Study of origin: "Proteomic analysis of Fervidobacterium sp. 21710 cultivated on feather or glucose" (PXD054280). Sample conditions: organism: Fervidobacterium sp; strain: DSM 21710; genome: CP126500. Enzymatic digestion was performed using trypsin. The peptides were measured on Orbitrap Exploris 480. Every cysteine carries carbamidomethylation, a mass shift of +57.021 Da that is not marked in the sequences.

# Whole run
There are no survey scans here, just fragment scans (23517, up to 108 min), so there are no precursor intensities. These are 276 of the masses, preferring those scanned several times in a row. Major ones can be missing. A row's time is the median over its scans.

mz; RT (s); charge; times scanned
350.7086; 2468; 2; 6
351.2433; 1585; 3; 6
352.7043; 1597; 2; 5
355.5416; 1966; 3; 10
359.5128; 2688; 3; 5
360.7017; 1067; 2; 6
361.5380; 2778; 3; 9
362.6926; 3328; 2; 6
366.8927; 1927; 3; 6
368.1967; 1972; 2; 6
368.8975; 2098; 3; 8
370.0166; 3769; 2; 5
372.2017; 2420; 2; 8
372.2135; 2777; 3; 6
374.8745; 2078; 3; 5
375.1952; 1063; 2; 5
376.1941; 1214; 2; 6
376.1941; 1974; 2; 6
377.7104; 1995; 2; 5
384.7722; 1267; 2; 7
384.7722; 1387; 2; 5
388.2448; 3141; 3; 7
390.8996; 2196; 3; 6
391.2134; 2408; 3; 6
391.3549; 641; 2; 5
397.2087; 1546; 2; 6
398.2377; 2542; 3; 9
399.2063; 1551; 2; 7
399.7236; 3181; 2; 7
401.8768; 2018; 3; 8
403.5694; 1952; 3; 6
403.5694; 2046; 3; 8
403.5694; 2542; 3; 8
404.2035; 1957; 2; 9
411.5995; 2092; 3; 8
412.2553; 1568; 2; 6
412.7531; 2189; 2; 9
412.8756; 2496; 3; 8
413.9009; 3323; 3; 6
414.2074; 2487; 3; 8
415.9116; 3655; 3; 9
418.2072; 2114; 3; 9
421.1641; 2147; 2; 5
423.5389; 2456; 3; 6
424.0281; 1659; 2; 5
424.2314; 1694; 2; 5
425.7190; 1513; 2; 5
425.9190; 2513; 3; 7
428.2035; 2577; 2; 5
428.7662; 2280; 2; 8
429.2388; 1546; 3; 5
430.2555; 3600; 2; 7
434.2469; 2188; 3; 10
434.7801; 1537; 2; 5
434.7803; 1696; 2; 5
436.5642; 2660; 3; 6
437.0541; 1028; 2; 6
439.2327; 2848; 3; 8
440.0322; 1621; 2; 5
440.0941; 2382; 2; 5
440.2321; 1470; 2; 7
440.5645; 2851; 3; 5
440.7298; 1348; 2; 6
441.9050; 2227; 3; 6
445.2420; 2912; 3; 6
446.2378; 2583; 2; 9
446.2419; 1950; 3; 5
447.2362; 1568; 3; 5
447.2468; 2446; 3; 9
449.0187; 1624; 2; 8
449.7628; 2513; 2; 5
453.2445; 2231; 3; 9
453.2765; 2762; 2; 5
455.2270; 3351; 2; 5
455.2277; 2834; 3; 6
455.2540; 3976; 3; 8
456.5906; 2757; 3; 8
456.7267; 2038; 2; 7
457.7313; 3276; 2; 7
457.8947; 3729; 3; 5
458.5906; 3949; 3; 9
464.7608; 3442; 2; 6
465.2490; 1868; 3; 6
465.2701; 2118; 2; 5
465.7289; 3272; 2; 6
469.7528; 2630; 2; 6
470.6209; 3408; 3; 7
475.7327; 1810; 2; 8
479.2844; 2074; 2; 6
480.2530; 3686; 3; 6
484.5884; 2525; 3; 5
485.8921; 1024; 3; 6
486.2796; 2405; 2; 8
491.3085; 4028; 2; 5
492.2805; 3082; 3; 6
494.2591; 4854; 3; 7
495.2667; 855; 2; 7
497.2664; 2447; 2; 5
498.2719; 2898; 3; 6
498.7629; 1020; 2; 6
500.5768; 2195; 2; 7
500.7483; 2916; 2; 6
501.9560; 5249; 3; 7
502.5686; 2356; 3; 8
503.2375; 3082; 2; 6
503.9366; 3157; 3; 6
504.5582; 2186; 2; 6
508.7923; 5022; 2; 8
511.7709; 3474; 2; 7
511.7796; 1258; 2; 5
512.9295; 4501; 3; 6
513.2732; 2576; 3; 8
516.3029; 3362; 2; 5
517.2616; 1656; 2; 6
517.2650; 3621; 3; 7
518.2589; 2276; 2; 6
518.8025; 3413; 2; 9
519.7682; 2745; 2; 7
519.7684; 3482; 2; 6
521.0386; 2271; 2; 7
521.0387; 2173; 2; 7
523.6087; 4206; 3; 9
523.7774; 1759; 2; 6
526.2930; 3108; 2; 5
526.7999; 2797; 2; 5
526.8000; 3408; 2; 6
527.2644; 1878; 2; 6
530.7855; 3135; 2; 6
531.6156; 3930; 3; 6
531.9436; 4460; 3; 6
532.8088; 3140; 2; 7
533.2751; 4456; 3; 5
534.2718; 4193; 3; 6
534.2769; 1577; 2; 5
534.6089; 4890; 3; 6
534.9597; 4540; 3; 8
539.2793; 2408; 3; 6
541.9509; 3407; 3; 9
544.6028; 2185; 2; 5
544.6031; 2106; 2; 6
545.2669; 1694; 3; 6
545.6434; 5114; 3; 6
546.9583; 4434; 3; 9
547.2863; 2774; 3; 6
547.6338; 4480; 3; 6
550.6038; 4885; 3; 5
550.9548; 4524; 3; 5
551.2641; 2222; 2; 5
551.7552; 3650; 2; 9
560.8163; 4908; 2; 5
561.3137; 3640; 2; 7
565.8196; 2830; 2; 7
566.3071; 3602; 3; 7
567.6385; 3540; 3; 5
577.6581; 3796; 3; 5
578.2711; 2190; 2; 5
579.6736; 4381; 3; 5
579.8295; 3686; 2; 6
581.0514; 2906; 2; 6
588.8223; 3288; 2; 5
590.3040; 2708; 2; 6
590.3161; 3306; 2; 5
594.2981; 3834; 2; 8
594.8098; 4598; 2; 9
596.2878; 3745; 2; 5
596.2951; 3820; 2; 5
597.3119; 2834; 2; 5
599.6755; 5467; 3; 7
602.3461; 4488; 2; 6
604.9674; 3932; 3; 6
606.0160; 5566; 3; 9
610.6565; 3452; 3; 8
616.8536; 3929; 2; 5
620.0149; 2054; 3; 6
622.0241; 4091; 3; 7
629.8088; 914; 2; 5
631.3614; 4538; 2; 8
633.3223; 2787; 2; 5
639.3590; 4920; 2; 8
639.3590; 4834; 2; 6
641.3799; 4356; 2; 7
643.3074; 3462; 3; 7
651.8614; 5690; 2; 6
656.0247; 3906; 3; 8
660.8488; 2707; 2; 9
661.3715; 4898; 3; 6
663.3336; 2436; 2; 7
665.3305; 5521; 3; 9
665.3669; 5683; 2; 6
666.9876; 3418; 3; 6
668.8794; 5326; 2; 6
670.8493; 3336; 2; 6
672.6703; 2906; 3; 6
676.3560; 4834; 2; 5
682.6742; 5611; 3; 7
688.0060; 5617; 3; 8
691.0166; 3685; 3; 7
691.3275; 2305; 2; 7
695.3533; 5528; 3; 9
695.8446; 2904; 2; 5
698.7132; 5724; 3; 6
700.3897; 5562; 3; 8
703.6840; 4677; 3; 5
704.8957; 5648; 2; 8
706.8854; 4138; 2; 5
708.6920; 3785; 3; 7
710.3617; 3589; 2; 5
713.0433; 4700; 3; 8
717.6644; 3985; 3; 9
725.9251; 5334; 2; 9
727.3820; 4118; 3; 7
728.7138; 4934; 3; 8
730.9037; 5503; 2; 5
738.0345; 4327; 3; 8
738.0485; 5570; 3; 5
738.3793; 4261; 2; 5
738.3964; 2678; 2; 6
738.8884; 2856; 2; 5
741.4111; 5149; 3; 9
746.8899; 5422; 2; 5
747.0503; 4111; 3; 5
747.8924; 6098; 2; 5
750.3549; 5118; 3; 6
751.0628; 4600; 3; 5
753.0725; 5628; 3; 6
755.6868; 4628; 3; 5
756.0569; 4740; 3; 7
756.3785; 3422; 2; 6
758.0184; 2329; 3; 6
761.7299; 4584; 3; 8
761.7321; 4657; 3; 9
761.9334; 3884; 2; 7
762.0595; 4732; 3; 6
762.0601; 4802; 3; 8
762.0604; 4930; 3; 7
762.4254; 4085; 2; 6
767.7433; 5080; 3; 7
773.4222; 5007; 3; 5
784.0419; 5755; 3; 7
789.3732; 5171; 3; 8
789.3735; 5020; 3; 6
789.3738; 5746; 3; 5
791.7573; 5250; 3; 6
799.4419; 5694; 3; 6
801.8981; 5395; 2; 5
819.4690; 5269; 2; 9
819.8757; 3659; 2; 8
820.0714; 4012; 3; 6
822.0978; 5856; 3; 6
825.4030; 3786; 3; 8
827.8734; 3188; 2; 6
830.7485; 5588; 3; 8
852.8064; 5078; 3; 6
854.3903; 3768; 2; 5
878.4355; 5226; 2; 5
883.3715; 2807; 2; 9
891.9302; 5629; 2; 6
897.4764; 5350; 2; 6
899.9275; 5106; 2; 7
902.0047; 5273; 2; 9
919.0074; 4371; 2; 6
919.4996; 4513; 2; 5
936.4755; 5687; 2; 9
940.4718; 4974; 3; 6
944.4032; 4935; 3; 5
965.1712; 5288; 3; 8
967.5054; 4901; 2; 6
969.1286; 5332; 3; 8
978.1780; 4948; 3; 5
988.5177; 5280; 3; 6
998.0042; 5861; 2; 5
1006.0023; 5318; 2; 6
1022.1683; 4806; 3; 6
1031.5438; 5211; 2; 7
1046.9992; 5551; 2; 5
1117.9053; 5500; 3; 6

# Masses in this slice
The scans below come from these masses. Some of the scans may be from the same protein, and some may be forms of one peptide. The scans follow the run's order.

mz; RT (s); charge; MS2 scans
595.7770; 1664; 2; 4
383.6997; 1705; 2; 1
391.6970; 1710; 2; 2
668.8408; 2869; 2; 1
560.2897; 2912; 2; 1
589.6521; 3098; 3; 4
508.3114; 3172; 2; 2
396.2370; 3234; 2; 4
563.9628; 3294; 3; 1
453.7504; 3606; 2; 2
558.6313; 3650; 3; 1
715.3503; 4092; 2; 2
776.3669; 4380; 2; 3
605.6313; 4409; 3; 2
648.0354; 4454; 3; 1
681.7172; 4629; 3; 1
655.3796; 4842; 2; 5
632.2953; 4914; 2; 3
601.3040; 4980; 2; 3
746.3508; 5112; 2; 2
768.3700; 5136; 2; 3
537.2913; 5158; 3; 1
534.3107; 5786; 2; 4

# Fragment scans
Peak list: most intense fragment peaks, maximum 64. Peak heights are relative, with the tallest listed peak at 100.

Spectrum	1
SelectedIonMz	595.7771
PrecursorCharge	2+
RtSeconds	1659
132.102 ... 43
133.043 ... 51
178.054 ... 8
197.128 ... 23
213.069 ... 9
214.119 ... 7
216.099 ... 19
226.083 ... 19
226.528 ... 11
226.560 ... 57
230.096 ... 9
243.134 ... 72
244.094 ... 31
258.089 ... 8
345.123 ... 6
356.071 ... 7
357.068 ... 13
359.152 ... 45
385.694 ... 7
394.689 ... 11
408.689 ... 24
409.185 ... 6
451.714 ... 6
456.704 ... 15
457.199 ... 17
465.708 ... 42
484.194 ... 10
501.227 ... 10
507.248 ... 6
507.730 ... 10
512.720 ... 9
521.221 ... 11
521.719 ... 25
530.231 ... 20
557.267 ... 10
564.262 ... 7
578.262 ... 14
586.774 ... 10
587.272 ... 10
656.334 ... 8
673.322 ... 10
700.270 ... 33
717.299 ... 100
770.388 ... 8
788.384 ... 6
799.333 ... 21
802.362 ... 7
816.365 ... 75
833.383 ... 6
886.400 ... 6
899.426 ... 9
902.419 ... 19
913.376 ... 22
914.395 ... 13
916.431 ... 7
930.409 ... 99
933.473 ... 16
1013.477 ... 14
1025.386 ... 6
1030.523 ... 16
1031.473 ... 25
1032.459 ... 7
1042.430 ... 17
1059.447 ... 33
Peptide call: CPSRTDVNEL, probability 0.99
From: Sugar ABC transporter substrate-binding protein (JM64_02025, A0A172T1T5, Fervidobacterium pennivorans)
Peak assignments: 132.102: y1, 133.043: a1, 214.119: int. VN, 216.099: int. NE-CO, 226.083: int. NE-H2O, 230.096: a2, 243.134: y2-H2O, 244.094: int. NE, 258.089: b2, 345.123: b3, 359.152: b6++, 408.689: b7++, 456.704: b8-H2O++, 457.199: b8-NH3++, 465.708: b8++, 484.194: b4-NH3, 501.227: b4, 507.248: y9-NH3++, 521.221: b9-H2O++, 521.719: b9-NH3++, 530.231: b9++, 557.267: int. PSRTD, 586.774: precursor-H2O++, 587.272: precursor-NH3++, 656.334: int. PSRTDV, 700.270: b6-NH3, 717.299: b6, 799.333: b7-NH3, 816.365: b7, 902.419: a8, 913.376: b8-NH3, 916.431: y8-NH3, 930.409: b8, 933.473: y8, 1013.477: y9-NH3, 1030.523: y9, 1042.430: b9-NH3, 1059.447: b9

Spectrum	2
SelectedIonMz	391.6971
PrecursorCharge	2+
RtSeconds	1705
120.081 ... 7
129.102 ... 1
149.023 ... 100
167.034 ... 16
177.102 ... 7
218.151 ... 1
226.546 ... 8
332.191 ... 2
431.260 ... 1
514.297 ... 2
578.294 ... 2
Peptide call: GFM(ox)VNAK, probability 0.90
From: Sugar ABC transporter substrate-binding protein (JM64_02025, A0A172T1T5, Fervidobacterium pennivorans)
Peak assignments: 120.081: imm F, 129.102: y1-H2O, 177.102: a2, 218.151: y2, 332.191: y3, 431.260: y4, 514.297: y5-CH4SO, 578.294: y5

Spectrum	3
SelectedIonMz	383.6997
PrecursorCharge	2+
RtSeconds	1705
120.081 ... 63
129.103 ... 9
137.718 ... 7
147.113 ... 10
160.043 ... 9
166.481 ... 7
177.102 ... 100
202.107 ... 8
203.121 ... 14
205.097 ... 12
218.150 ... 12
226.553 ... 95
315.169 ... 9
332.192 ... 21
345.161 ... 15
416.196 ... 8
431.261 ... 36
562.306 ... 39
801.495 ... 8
Against scan 2, this peptide measures about 15.99 Da lighter. Recurring here: scan 2's y2, y3 and y4. Shifted by that mass: that scan's y5 to 562.306.
Peptide call: GFMVNAK, probability 0.99
From: Sugar ABC transporter substrate-binding protein (JM64_02025, A0A172T1T5, Fervidobacterium pennivorans)
Peak assignments: 120.081: imm F, 129.103: y1-H2O, 147.113: y1, 177.102: a2, 205.097: b2, 218.150: y2, 315.169: y3-NH3, 332.192: y3, 345.161: int. MVN, 416.196: int. MVNA, 431.261: y4, 562.306: y5

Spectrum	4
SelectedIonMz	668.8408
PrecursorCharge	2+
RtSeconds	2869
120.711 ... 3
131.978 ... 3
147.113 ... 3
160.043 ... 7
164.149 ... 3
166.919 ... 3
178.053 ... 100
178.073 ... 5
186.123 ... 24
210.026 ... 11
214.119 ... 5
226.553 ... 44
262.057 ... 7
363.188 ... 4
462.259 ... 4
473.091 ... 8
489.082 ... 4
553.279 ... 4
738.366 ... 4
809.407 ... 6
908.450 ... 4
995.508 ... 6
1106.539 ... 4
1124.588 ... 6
Peptide call: NVQSVAFEVSEK, probability 0.99
From: Phosphotransferase (ENT78_10530, A0A7V4KFG1, Fervidobacterium pennivorans)
Peak assignments: 147.113: y1, 186.123: a2, 214.119: b2, 363.188: y3, 462.259: y4, 553.279: y10-H2O++, 738.366: y6, 809.407: y7, 995.508: y9, 1106.539: y10-NH3

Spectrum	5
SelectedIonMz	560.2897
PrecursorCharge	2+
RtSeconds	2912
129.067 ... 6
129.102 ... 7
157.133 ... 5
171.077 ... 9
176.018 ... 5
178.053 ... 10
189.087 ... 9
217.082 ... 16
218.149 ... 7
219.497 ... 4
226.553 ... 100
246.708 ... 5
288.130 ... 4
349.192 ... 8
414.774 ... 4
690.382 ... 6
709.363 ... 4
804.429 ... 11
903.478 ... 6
Peptide call: TDVNELVMAK, probability 0.99
From: Sugar ABC transporter substrate-binding protein (JM64_02025, A0A172T1T5, Fervidobacterium pennivorans)
Peak assignments: 129.102: y1-H2O, 189.087: a2, 217.082: b2, 218.149: y2, 349.192: y3, 690.382: y6, 804.429: y7

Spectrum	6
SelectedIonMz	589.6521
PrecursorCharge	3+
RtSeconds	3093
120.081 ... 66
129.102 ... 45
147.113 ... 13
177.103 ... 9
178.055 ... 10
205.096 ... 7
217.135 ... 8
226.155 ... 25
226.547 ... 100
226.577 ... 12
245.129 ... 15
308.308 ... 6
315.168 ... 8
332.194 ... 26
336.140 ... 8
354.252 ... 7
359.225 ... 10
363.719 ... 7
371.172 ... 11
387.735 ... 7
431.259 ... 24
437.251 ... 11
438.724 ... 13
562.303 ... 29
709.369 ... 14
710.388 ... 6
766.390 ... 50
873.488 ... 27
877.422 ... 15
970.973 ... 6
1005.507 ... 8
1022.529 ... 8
Compared with scan 3, the neutral mass is about 1000.55 Da heavier. Recurring here: that scan's y1, y3, y4 and y5.
Peptide call: KPKPFFGAQGFMVNAK, probability 0.99
From: Sugar ABC transporter substrate-binding protein (JM64_02025, A0A172T1T5, Fervidobacterium pennivorans)
Peak assignments: 120.081: imm F, 129.102: y1-H2O, 147.113: y1, 177.103: int. FG-CO, 205.096: int. FG, 217.135: int. PF-CO, 226.155: b2, 245.129: int. PF, 315.168: y3-NH3, 332.194: y3, 336.140: int. GFM, 354.252: b3, 431.259: y4, 437.251: b8++, 562.303: y5, 709.369: y6, 766.390: y7, 873.488: b8, 877.422: y8-NH3, 1022.529: y10

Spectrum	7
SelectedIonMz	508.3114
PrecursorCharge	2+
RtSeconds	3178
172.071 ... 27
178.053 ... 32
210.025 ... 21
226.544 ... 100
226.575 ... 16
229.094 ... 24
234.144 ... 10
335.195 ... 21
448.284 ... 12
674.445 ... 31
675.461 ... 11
Peptide call: NGGILIITSK, probability 0.99
From: Phosphotransferase (ENT78_10530, A0A7V4KFG1, Fervidobacterium pennivorans)
Peak assignments: 172.071: b2, 229.094: b3, 234.144: y2, 335.195: y3, 448.284: y4, 674.445: y6

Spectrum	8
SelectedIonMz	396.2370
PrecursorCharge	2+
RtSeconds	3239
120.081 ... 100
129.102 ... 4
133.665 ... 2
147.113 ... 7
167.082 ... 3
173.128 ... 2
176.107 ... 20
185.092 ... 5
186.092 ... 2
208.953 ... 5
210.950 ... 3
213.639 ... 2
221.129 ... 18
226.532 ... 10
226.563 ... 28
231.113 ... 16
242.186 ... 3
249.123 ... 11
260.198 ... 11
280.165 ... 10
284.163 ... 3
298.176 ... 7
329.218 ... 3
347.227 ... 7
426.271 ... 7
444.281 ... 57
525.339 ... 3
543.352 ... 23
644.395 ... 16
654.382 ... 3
Peptide call: FTVPSLK, probability 0.99
From: Uncharacterized protein (ENT78_05735, A0A7V4KDG3, Fervidobacterium pennivorans)
Peak assignments: 120.081: imm F, 129.102: y1-H2O, 147.113: y1, 167.082: int. PS-H2O, 185.092: int. PS, 213.639: y4-H2O++, 221.129: a2, 231.113: b2-H2O, 242.186: y2-H2O, 249.123: b2, 260.198: y2, 280.165: int. TVP-H2O, 284.163: int. VPS, 298.176: int. TVP, 329.218: y3-H2O, 347.227: y3, 426.271: y4-H2O, 444.281: y4, 525.339: y5-H2O, 543.352: y5, 644.395: y6

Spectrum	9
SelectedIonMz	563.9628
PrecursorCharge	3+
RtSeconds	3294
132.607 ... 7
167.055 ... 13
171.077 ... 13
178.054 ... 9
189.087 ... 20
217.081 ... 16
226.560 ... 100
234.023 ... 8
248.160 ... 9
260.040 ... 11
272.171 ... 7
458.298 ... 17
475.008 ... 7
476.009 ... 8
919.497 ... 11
Peptide call: TDVNELVM(ox)AKDPLTK, probability 0.90
From: Sugar ABC transporter substrate-binding protein (JM64_02025, A0A172T1T5, Fervidobacterium pennivorans)
Peak assignments: 189.087: a2, 217.081: b2, 248.160: y2, 458.298: y4, 919.497: y8

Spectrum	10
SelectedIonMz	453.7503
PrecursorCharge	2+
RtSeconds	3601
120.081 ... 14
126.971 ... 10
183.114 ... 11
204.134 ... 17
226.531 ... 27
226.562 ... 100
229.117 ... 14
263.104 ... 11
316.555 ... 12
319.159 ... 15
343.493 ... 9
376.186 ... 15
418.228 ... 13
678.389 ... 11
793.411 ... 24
Peptide call: IDFLVDGK, probability 0.99
From: Phosphotransferase (ENT78_10530, A0A7V4KFG1, Fervidobacterium pennivorans)
Peak assignments: 120.081: imm F, 204.134: y2, 229.117: b2, 263.104: int. DF, 319.159: y3, 376.186: b3, 418.228: y4, 678.389: y6, 793.411: y7

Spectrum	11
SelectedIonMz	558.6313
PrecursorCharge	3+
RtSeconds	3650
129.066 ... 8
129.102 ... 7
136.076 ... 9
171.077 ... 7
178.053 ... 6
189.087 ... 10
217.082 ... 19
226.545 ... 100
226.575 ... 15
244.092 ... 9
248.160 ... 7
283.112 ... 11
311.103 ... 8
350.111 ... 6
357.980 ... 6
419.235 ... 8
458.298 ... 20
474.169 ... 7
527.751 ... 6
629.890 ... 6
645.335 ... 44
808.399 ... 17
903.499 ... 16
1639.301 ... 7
Relative to scan 9, the neutral mass is about 15.99 Da lighter. Recurring here: scan 9's b2, y2 and y4. Moved by the same mass: that scan's y8 to 903.499.
Peptide call: TDVNELVMAKDPLTK, probability 0.90
From: Sugar ABC transporter substrate-binding protein (JM64_02025, A0A172T1T5, Fervidobacterium pennivorans)
Peak assignments: 129.102: y1-H2O, 189.087: a2, 217.082: b2, 248.160: y2, 458.298: y4, 903.499: y8

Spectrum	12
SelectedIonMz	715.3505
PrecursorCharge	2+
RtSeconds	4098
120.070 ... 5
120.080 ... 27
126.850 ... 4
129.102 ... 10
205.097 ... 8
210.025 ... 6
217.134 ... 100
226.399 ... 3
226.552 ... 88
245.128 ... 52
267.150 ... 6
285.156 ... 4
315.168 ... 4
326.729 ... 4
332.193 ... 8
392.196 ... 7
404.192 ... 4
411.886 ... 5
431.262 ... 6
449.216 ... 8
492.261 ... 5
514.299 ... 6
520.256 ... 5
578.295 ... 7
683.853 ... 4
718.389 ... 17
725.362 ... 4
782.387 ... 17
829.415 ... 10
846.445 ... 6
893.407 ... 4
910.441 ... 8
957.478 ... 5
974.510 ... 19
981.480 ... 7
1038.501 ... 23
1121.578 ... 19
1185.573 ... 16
Compared with scan 2, the neutral mass is about 647.31 Da heavier. The peaks in common include scan 2's y3, y4 and y5.
Peptide call: PFFGAQGFM(ox)VNAK, probability 0.99
From: Sugar ABC transporter substrate-binding protein (JM64_02025, A0A172T1T5, Fervidobacterium pennivorans)
Peak assignments: 120.080: imm F, 129.102: y1-H2O, 205.097: int. FG, 217.134: a2, 245.128: b2, 285.156: int. VNA, 315.168: y3-NH3, 332.193: y3, 392.196: b3, 404.192: int. FGAQ, 431.262: y4, 449.216: b4, 492.261: a5, 514.299: y5-CH4SO, 520.256: b5, 578.295: y5, 718.389: y7-CH4SO, 725.362: y6, 782.387: y7, 846.445: y8-CH4SO, 893.407: y8-NH3, 910.441: y8, 981.480: y9, 1038.501: y10, 1121.578: y11-CH4SO, 1185.573: y11

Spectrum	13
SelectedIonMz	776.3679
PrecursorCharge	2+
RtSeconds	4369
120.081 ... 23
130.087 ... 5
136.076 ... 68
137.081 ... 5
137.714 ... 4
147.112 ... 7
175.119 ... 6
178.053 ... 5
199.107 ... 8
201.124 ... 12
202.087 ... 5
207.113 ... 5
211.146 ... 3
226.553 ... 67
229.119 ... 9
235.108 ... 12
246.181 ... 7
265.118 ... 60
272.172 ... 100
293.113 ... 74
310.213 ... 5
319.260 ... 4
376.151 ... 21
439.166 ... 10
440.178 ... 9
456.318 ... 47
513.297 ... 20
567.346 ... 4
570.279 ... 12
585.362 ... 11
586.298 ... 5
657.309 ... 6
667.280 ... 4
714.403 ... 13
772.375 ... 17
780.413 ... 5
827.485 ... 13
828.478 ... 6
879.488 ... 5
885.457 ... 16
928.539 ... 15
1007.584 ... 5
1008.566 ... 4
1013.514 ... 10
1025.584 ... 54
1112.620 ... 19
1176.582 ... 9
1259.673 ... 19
Peptide call: DIM(ox)YQIWQADPR, probability 0.99
From: Sugar ABC transporter substrate-binding protein (JM64_02025, A0A172T1T5, Fervidobacterium pennivorans)
Peak assignments: 136.076: imm Y, 137.081: imm Y iso1, 175.119: y1, 201.124: a2, 229.119: b2, 272.172: y2, 376.151: b3, 439.166: int. M(ox)YQ, 586.298: y5, 667.280: b5, 772.375: y6, 885.457: y7, 1013.514: y8, 1176.582: y9
Probably co-isolated: YEFSPTLEEPIVK, charge 2, m/z 776.40; its peaks: 147.112: y1, 246.181: y2, 293.113: b2, 456.318: y4, 585.362: y5, 714.403: y6, 827.485: y7, 928.539: y8, 1025.584: y9, 1112.620: y10

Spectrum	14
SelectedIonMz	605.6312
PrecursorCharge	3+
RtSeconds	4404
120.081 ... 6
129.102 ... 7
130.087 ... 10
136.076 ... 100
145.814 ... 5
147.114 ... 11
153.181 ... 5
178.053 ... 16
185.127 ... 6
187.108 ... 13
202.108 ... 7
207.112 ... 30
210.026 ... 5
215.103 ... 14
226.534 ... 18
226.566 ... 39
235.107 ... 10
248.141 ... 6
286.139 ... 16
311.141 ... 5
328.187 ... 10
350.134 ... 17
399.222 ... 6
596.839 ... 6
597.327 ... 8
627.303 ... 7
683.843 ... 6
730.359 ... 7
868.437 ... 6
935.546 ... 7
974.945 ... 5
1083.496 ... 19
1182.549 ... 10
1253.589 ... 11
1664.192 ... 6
Peptide call: YADVLAVTDHCYFLK, probability 0.99
From: Phosphotransferase (ENT78_10530, A0A7V4KFG1, Fervidobacterium pennivorans)
Peak assignments: 120.081: imm F, 129.102: y1-H2O, 130.087: y1-NH3, 136.076: imm Y, 147.114: y1, 185.127: int. LA, 187.108: int. DV-CO, 207.112: a2, 215.103: int. DV, 235.107: b2, 286.139: int. ADV, 328.187: int. DVL, 350.134: b3, 399.222: int. ADVL, 627.303: y10++, 683.843: y11++, 730.359: y5, 1083.496: y8, 1182.549: y9, 1253.589: y10

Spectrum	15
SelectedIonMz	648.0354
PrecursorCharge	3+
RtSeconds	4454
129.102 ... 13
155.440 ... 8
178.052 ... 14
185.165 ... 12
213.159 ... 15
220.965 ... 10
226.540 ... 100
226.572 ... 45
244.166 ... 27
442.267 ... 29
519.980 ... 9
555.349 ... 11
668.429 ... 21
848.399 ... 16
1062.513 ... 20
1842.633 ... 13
Peptide call: VLKDYNDVDIVLIPTPK, probability 0.90
From: Phosphotransferase (ENT78_10530, A0A7V4KFG1, Fervidobacterium pennivorans)
Peak assignments: 129.102: y1-H2O, 185.165: a2, 213.159: b2, 244.166: y2, 442.267: y4, 555.349: y5, 668.429: y6, 848.399: b7, 1062.513: b9

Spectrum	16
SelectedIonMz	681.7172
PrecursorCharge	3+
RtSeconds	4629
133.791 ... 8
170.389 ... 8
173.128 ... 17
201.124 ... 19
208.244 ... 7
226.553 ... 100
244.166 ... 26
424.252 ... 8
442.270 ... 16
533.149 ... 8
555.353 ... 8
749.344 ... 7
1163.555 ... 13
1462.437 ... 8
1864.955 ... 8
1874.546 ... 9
Against scan 15, this peptide measures about 101.05 Da heavier. Recurring here: scan 15's y2, y4 and y5. Moved by the same mass: scan 15's b9 to 1163.555 (b10 here).
Peptide call: TVLKDYNDVDIVLIPTPK, probability 0.90
From: Phosphotransferase (ENT78_10530, A0A7V4KFG1, Fervidobacterium pennivorans)
Peak assignments: 173.128: a2, 201.124: b2, 244.166: y2, 424.252: y4-H2O, 442.270: y4, 555.353: y5, 1163.555: b10

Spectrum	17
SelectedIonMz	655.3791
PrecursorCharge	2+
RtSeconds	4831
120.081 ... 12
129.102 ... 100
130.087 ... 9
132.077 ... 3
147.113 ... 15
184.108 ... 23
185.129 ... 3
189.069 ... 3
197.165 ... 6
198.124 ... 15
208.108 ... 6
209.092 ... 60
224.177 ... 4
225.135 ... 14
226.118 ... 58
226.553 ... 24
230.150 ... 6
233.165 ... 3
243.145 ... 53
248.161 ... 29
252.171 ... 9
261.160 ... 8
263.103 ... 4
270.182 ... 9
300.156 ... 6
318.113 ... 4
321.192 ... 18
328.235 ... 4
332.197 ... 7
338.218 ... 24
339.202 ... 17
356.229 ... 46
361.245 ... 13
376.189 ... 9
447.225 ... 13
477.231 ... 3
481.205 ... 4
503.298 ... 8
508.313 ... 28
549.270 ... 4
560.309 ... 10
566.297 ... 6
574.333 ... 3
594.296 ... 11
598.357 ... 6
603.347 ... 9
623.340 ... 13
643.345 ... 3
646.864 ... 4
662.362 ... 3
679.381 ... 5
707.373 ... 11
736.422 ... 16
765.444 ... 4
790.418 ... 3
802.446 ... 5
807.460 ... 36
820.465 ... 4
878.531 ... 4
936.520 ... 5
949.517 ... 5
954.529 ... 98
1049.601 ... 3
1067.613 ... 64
Peptide call: NKLFALDFLTK, probability 0.99
From: Sugar ABC transporter substrate-binding protein (JM64_02025, A0A172T1T5, Fervidobacterium pennivorans)
Peak assignments: 120.081: imm F, 129.102: y1-H2O, 130.087: y1-NH3, 147.113: y1, 185.129: int. AL, 225.135: b2-H2O, 226.118: b2-NH3, 230.150: y2-H2O, 233.165: int. LF-CO, 243.145: b2, 248.161: y2, 261.160: int. LF, 263.103: int. DF, 300.156: int. ALD, 328.235: a3, 332.197: int. LFA, 338.218: b3-H2O, 339.202: b3-NH3, 356.229: b3, 361.245: y3, 376.189: int. LDF, 447.225: int. FALD, 477.231: int. DFLT, 503.298: b4, 508.313: y4, 574.333: b5, 598.357: y10++, 623.340: y5, 646.864: precursor-NH3++, 736.422: y6, 802.446: b7, 807.460: y7, 936.520: y8-H2O, 949.517: b8, 954.529: y8, 1049.601: y9-H2O, 1067.613: y9

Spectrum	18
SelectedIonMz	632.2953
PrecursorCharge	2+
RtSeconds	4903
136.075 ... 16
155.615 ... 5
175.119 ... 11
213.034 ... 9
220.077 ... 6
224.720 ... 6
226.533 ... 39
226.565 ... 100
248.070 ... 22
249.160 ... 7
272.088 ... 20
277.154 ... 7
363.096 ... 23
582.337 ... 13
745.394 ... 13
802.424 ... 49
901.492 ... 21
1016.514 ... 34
Peptide call: SCDVGYFLFR, probability 0.99
From: Uncharacterized protein (ENT78_05735, A0A7V4KDG3, Fervidobacterium pennivorans)
Peak assignments: 136.075: imm Y, 175.119: y1, 220.077: a2, 248.070: b2, 363.096: b3, 582.337: y4, 745.394: y5, 802.424: y6, 901.492: y7, 1016.514: y8

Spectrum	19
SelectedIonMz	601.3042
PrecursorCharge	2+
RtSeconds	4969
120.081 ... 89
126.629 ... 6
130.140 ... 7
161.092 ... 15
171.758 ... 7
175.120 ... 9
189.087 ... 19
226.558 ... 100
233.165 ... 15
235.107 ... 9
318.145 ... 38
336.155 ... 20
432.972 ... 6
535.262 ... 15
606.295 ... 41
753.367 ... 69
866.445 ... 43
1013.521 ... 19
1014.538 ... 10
Peptide call: TSFLFASWSR, probability 0.99
From: Uncharacterized protein (ENT78_05735, A0A7V4KDG3, Fervidobacterium pennivorans)
Peak assignments: 120.081: imm F, 161.092: a2, 175.120: y1, 189.087: b2, 235.107: int. SF, 318.145: b3-H2O, 336.155: b3, 535.262: y4, 606.295: y5, 753.367: y6, 866.445: y7, 1013.521: y8

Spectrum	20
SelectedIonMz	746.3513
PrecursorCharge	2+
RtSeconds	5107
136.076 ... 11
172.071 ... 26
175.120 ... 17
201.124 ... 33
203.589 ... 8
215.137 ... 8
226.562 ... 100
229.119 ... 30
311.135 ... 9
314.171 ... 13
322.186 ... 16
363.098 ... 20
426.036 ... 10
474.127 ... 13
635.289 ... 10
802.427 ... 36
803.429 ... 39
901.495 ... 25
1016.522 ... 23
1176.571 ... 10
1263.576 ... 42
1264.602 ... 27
Relative to scan 18, this peptide measures about 228.11 Da heavier. The peaks in common include that scan's y1, y6, y7 and y8.
Peptide call: VESCDVGYFLFR, probability 0.99
From: Uncharacterized protein (ENT78_05735, A0A7V4KDG3, Fervidobacterium pennivorans)
Peak assignments: 136.076: imm Y, 175.120: y1, 201.124: a2, 229.119: b2, 322.186: y2, 363.098: int. SCD, 802.427: y6, 901.495: y7, 1016.522: y8, 1263.576: y10

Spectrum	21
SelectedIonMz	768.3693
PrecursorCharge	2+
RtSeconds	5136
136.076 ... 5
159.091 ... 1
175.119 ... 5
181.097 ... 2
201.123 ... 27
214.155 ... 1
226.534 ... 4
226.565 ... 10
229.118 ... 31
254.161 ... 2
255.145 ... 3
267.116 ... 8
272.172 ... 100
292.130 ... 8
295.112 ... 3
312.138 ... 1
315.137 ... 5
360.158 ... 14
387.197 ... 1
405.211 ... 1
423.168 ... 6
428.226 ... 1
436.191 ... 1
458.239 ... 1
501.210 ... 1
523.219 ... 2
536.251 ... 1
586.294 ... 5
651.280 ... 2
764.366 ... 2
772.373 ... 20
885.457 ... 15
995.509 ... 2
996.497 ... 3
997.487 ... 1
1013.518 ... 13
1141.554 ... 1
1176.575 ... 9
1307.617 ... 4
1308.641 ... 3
Against scan 13, this peptide measures about 16.00 Da lighter. The peaks in common include scan 13's b2, y1, y2, y5, y6, y7, y8 and y9. Moved by the same mass: scan 13's b3 to 360.158, b5 to 651.280.
Peptide call: DIMYQIWQADPR, probability 0.99
From: Sugar ABC transporter substrate-binding protein (JM64_02025, A0A172T1T5, Fervidobacterium pennivorans)
Peak assignments: 136.076: imm Y, 159.091: imm W, 175.119: y1, 201.123: a2, 229.118: b2, 254.161: y2-H2O, 255.145: y2-NH3, 267.116: int. MY-CO, 272.172: y2, 292.130: int. YQ, 295.112: int. MY, 360.158: b3, 387.197: y3, 405.211: int. YQI, 423.168: int. MYQ, 428.226: int. QIW, 458.239: y4, 501.210: int. WQAD, 523.219: b4, 536.251: int. IMYQ, 586.294: y5, 651.280: b5, 764.366: b6, 772.373: y6, 885.457: y7, 995.509: y8-H2O, 996.497: y8-NH3, 1013.518: y8, 1176.575: y9, 1307.617: y10

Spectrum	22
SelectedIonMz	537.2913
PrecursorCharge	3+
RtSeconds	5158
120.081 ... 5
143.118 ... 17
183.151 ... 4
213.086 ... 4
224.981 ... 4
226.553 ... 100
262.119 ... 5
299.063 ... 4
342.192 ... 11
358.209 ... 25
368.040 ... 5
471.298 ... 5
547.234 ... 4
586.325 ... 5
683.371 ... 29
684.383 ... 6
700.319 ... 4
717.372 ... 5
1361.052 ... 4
Peptide call: GINFDVAPIPDLPGGK, probability 0.90
From: Sugar ABC transporter substrate-binding protein (JM64_02025, A0A172T1T5, Fervidobacterium pennivorans)
Peak assignments: 120.081: imm F, 143.118: a2, 262.119: int. NF, 342.192: y7++, 358.209: y4, 471.298: y5, 586.325: y6, 683.371: y7, 700.319: b7-NH3, 717.372: b7

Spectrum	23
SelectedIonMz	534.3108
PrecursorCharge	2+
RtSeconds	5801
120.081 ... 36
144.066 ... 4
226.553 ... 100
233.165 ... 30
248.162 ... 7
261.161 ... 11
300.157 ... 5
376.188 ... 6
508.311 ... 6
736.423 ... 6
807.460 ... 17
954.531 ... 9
Relative to scan 17, this peptide measures about 242.14 Da lighter. Shared peaks include that scan's y2, y4, y6, y7 and y8. Moved by the same mass: scan 17's b4 to 261.161 (b2 here).
Peptide call: LFALDFLTK, probability 0.99
From: Sugar ABC transporter substrate-binding protein (JM64_02025, A0A172T1T5, Fervidobacterium pennivorans)
Peak assignments: 120.081: imm F, 233.165: a2, 248.162: y2, 261.161: b2, 300.157: int. ALD, 376.188: int. LDF, 508.311: y4, 736.423: y6, 807.460: y7, 954.531: y8

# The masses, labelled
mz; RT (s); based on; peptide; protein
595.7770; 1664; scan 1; CPSRTDVNEL; Sugar ABC transporter substrate-binding protein (A0A172T1T5)
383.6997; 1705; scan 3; GFMVNAK; Sugar ABC transporter substrate-binding protein (A0A172T1T5)
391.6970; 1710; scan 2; GFM(ox)VNAK; Sugar ABC transporter substrate-binding protein (A0A172T1T5)
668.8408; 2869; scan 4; NVQSVAFEVSEK; Phosphotransferase (A0A7V4KFG1)
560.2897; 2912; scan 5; TDVNELVMAK; Sugar ABC transporter substrate-binding protein (A0A172T1T5)
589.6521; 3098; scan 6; KPKPFFGAQGFMVNAK; Sugar ABC transporter substrate-binding protein (A0A172T1T5)
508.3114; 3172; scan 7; NGGILIITSK; Phosphotransferase (A0A7V4KFG1)
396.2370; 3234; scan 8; FTVPSLK; Uncharacterized protein (A0A7V4KDG3)
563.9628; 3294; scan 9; TDVNELVM(ox)AKDPLTK; Sugar ABC transporter substrate-binding protein (A0A172T1T5)
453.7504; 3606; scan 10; IDFLVDGK; Phosphotransferase (A0A7V4KFG1)
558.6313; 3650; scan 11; TDVNELVMAKDPLTK; Sugar ABC transporter substrate-binding protein (A0A172T1T5)
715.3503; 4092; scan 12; PFFGAQGFM(ox)VNAK; Sugar ABC transporter substrate-binding protein (A0A172T1T5)
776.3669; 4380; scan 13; DIM(ox)YQIWQADPR; Sugar ABC transporter substrate-binding protein (A0A172T1T5)
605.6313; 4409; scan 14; YADVLAVTDHCYFLK; Phosphotransferase (A0A7V4KFG1)
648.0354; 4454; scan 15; VLKDYNDVDIVLIPTPK; Phosphotransferase (A0A7V4KFG1)
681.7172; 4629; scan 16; TVLKDYNDVDIVLIPTPK; Phosphotransferase (A0A7V4KFG1)
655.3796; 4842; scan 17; NKLFALDFLTK; Sugar ABC transporter substrate-binding protein (A0A172T1T5)
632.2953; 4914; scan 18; SCDVGYFLFR; Uncharacterized protein (A0A7V4KDG3)
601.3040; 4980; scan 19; TSFLFASWSR; Uncharacterized protein (A0A7V4KDG3)
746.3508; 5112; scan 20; VESCDVGYFLFR; Uncharacterized protein (A0A7V4KDG3)
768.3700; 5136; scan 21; DIMYQIWQADPR; Sugar ABC transporter substrate-binding protein (A0A172T1T5)
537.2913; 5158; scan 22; GINFDVAPIPDLPGGK; Sugar ABC transporter substrate-binding protein (A0A172T1T5)
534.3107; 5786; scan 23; LFALDFLTK; Sugar ABC transporter substrate-binding protein (A0A172T1T5)

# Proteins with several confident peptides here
- Scans 1, 2, 3, 5, 6, 9, 11, 12, 13, 17, 21, 22 and 23: 10 peptides of Sugar ABC transporter substrate-binding protein (JM64_02025, A0A172T1T5, Fervidobacterium pennivorans). These scans cover residues 259-290, 293-303 and 309-339 of its 395 residues.
- Scans 4, 7, 10, 14, 15 and 16: 6 peptides of Phosphotransferase (ENT78_10530, A0A7V4KFG1, Fervidobacterium pennivorans). These scans cover residues 62-76, 428-447, 485-502 and 643-652 of its 781 residues.
- Scans 8, 18, 19 and 20: 4 peptides of Uncharacterized protein (ENT78_05735, A0A7V4KDG3, Fervidobacterium pennivorans). These scans cover residues 133-142 and 177-195 of its 259 residues.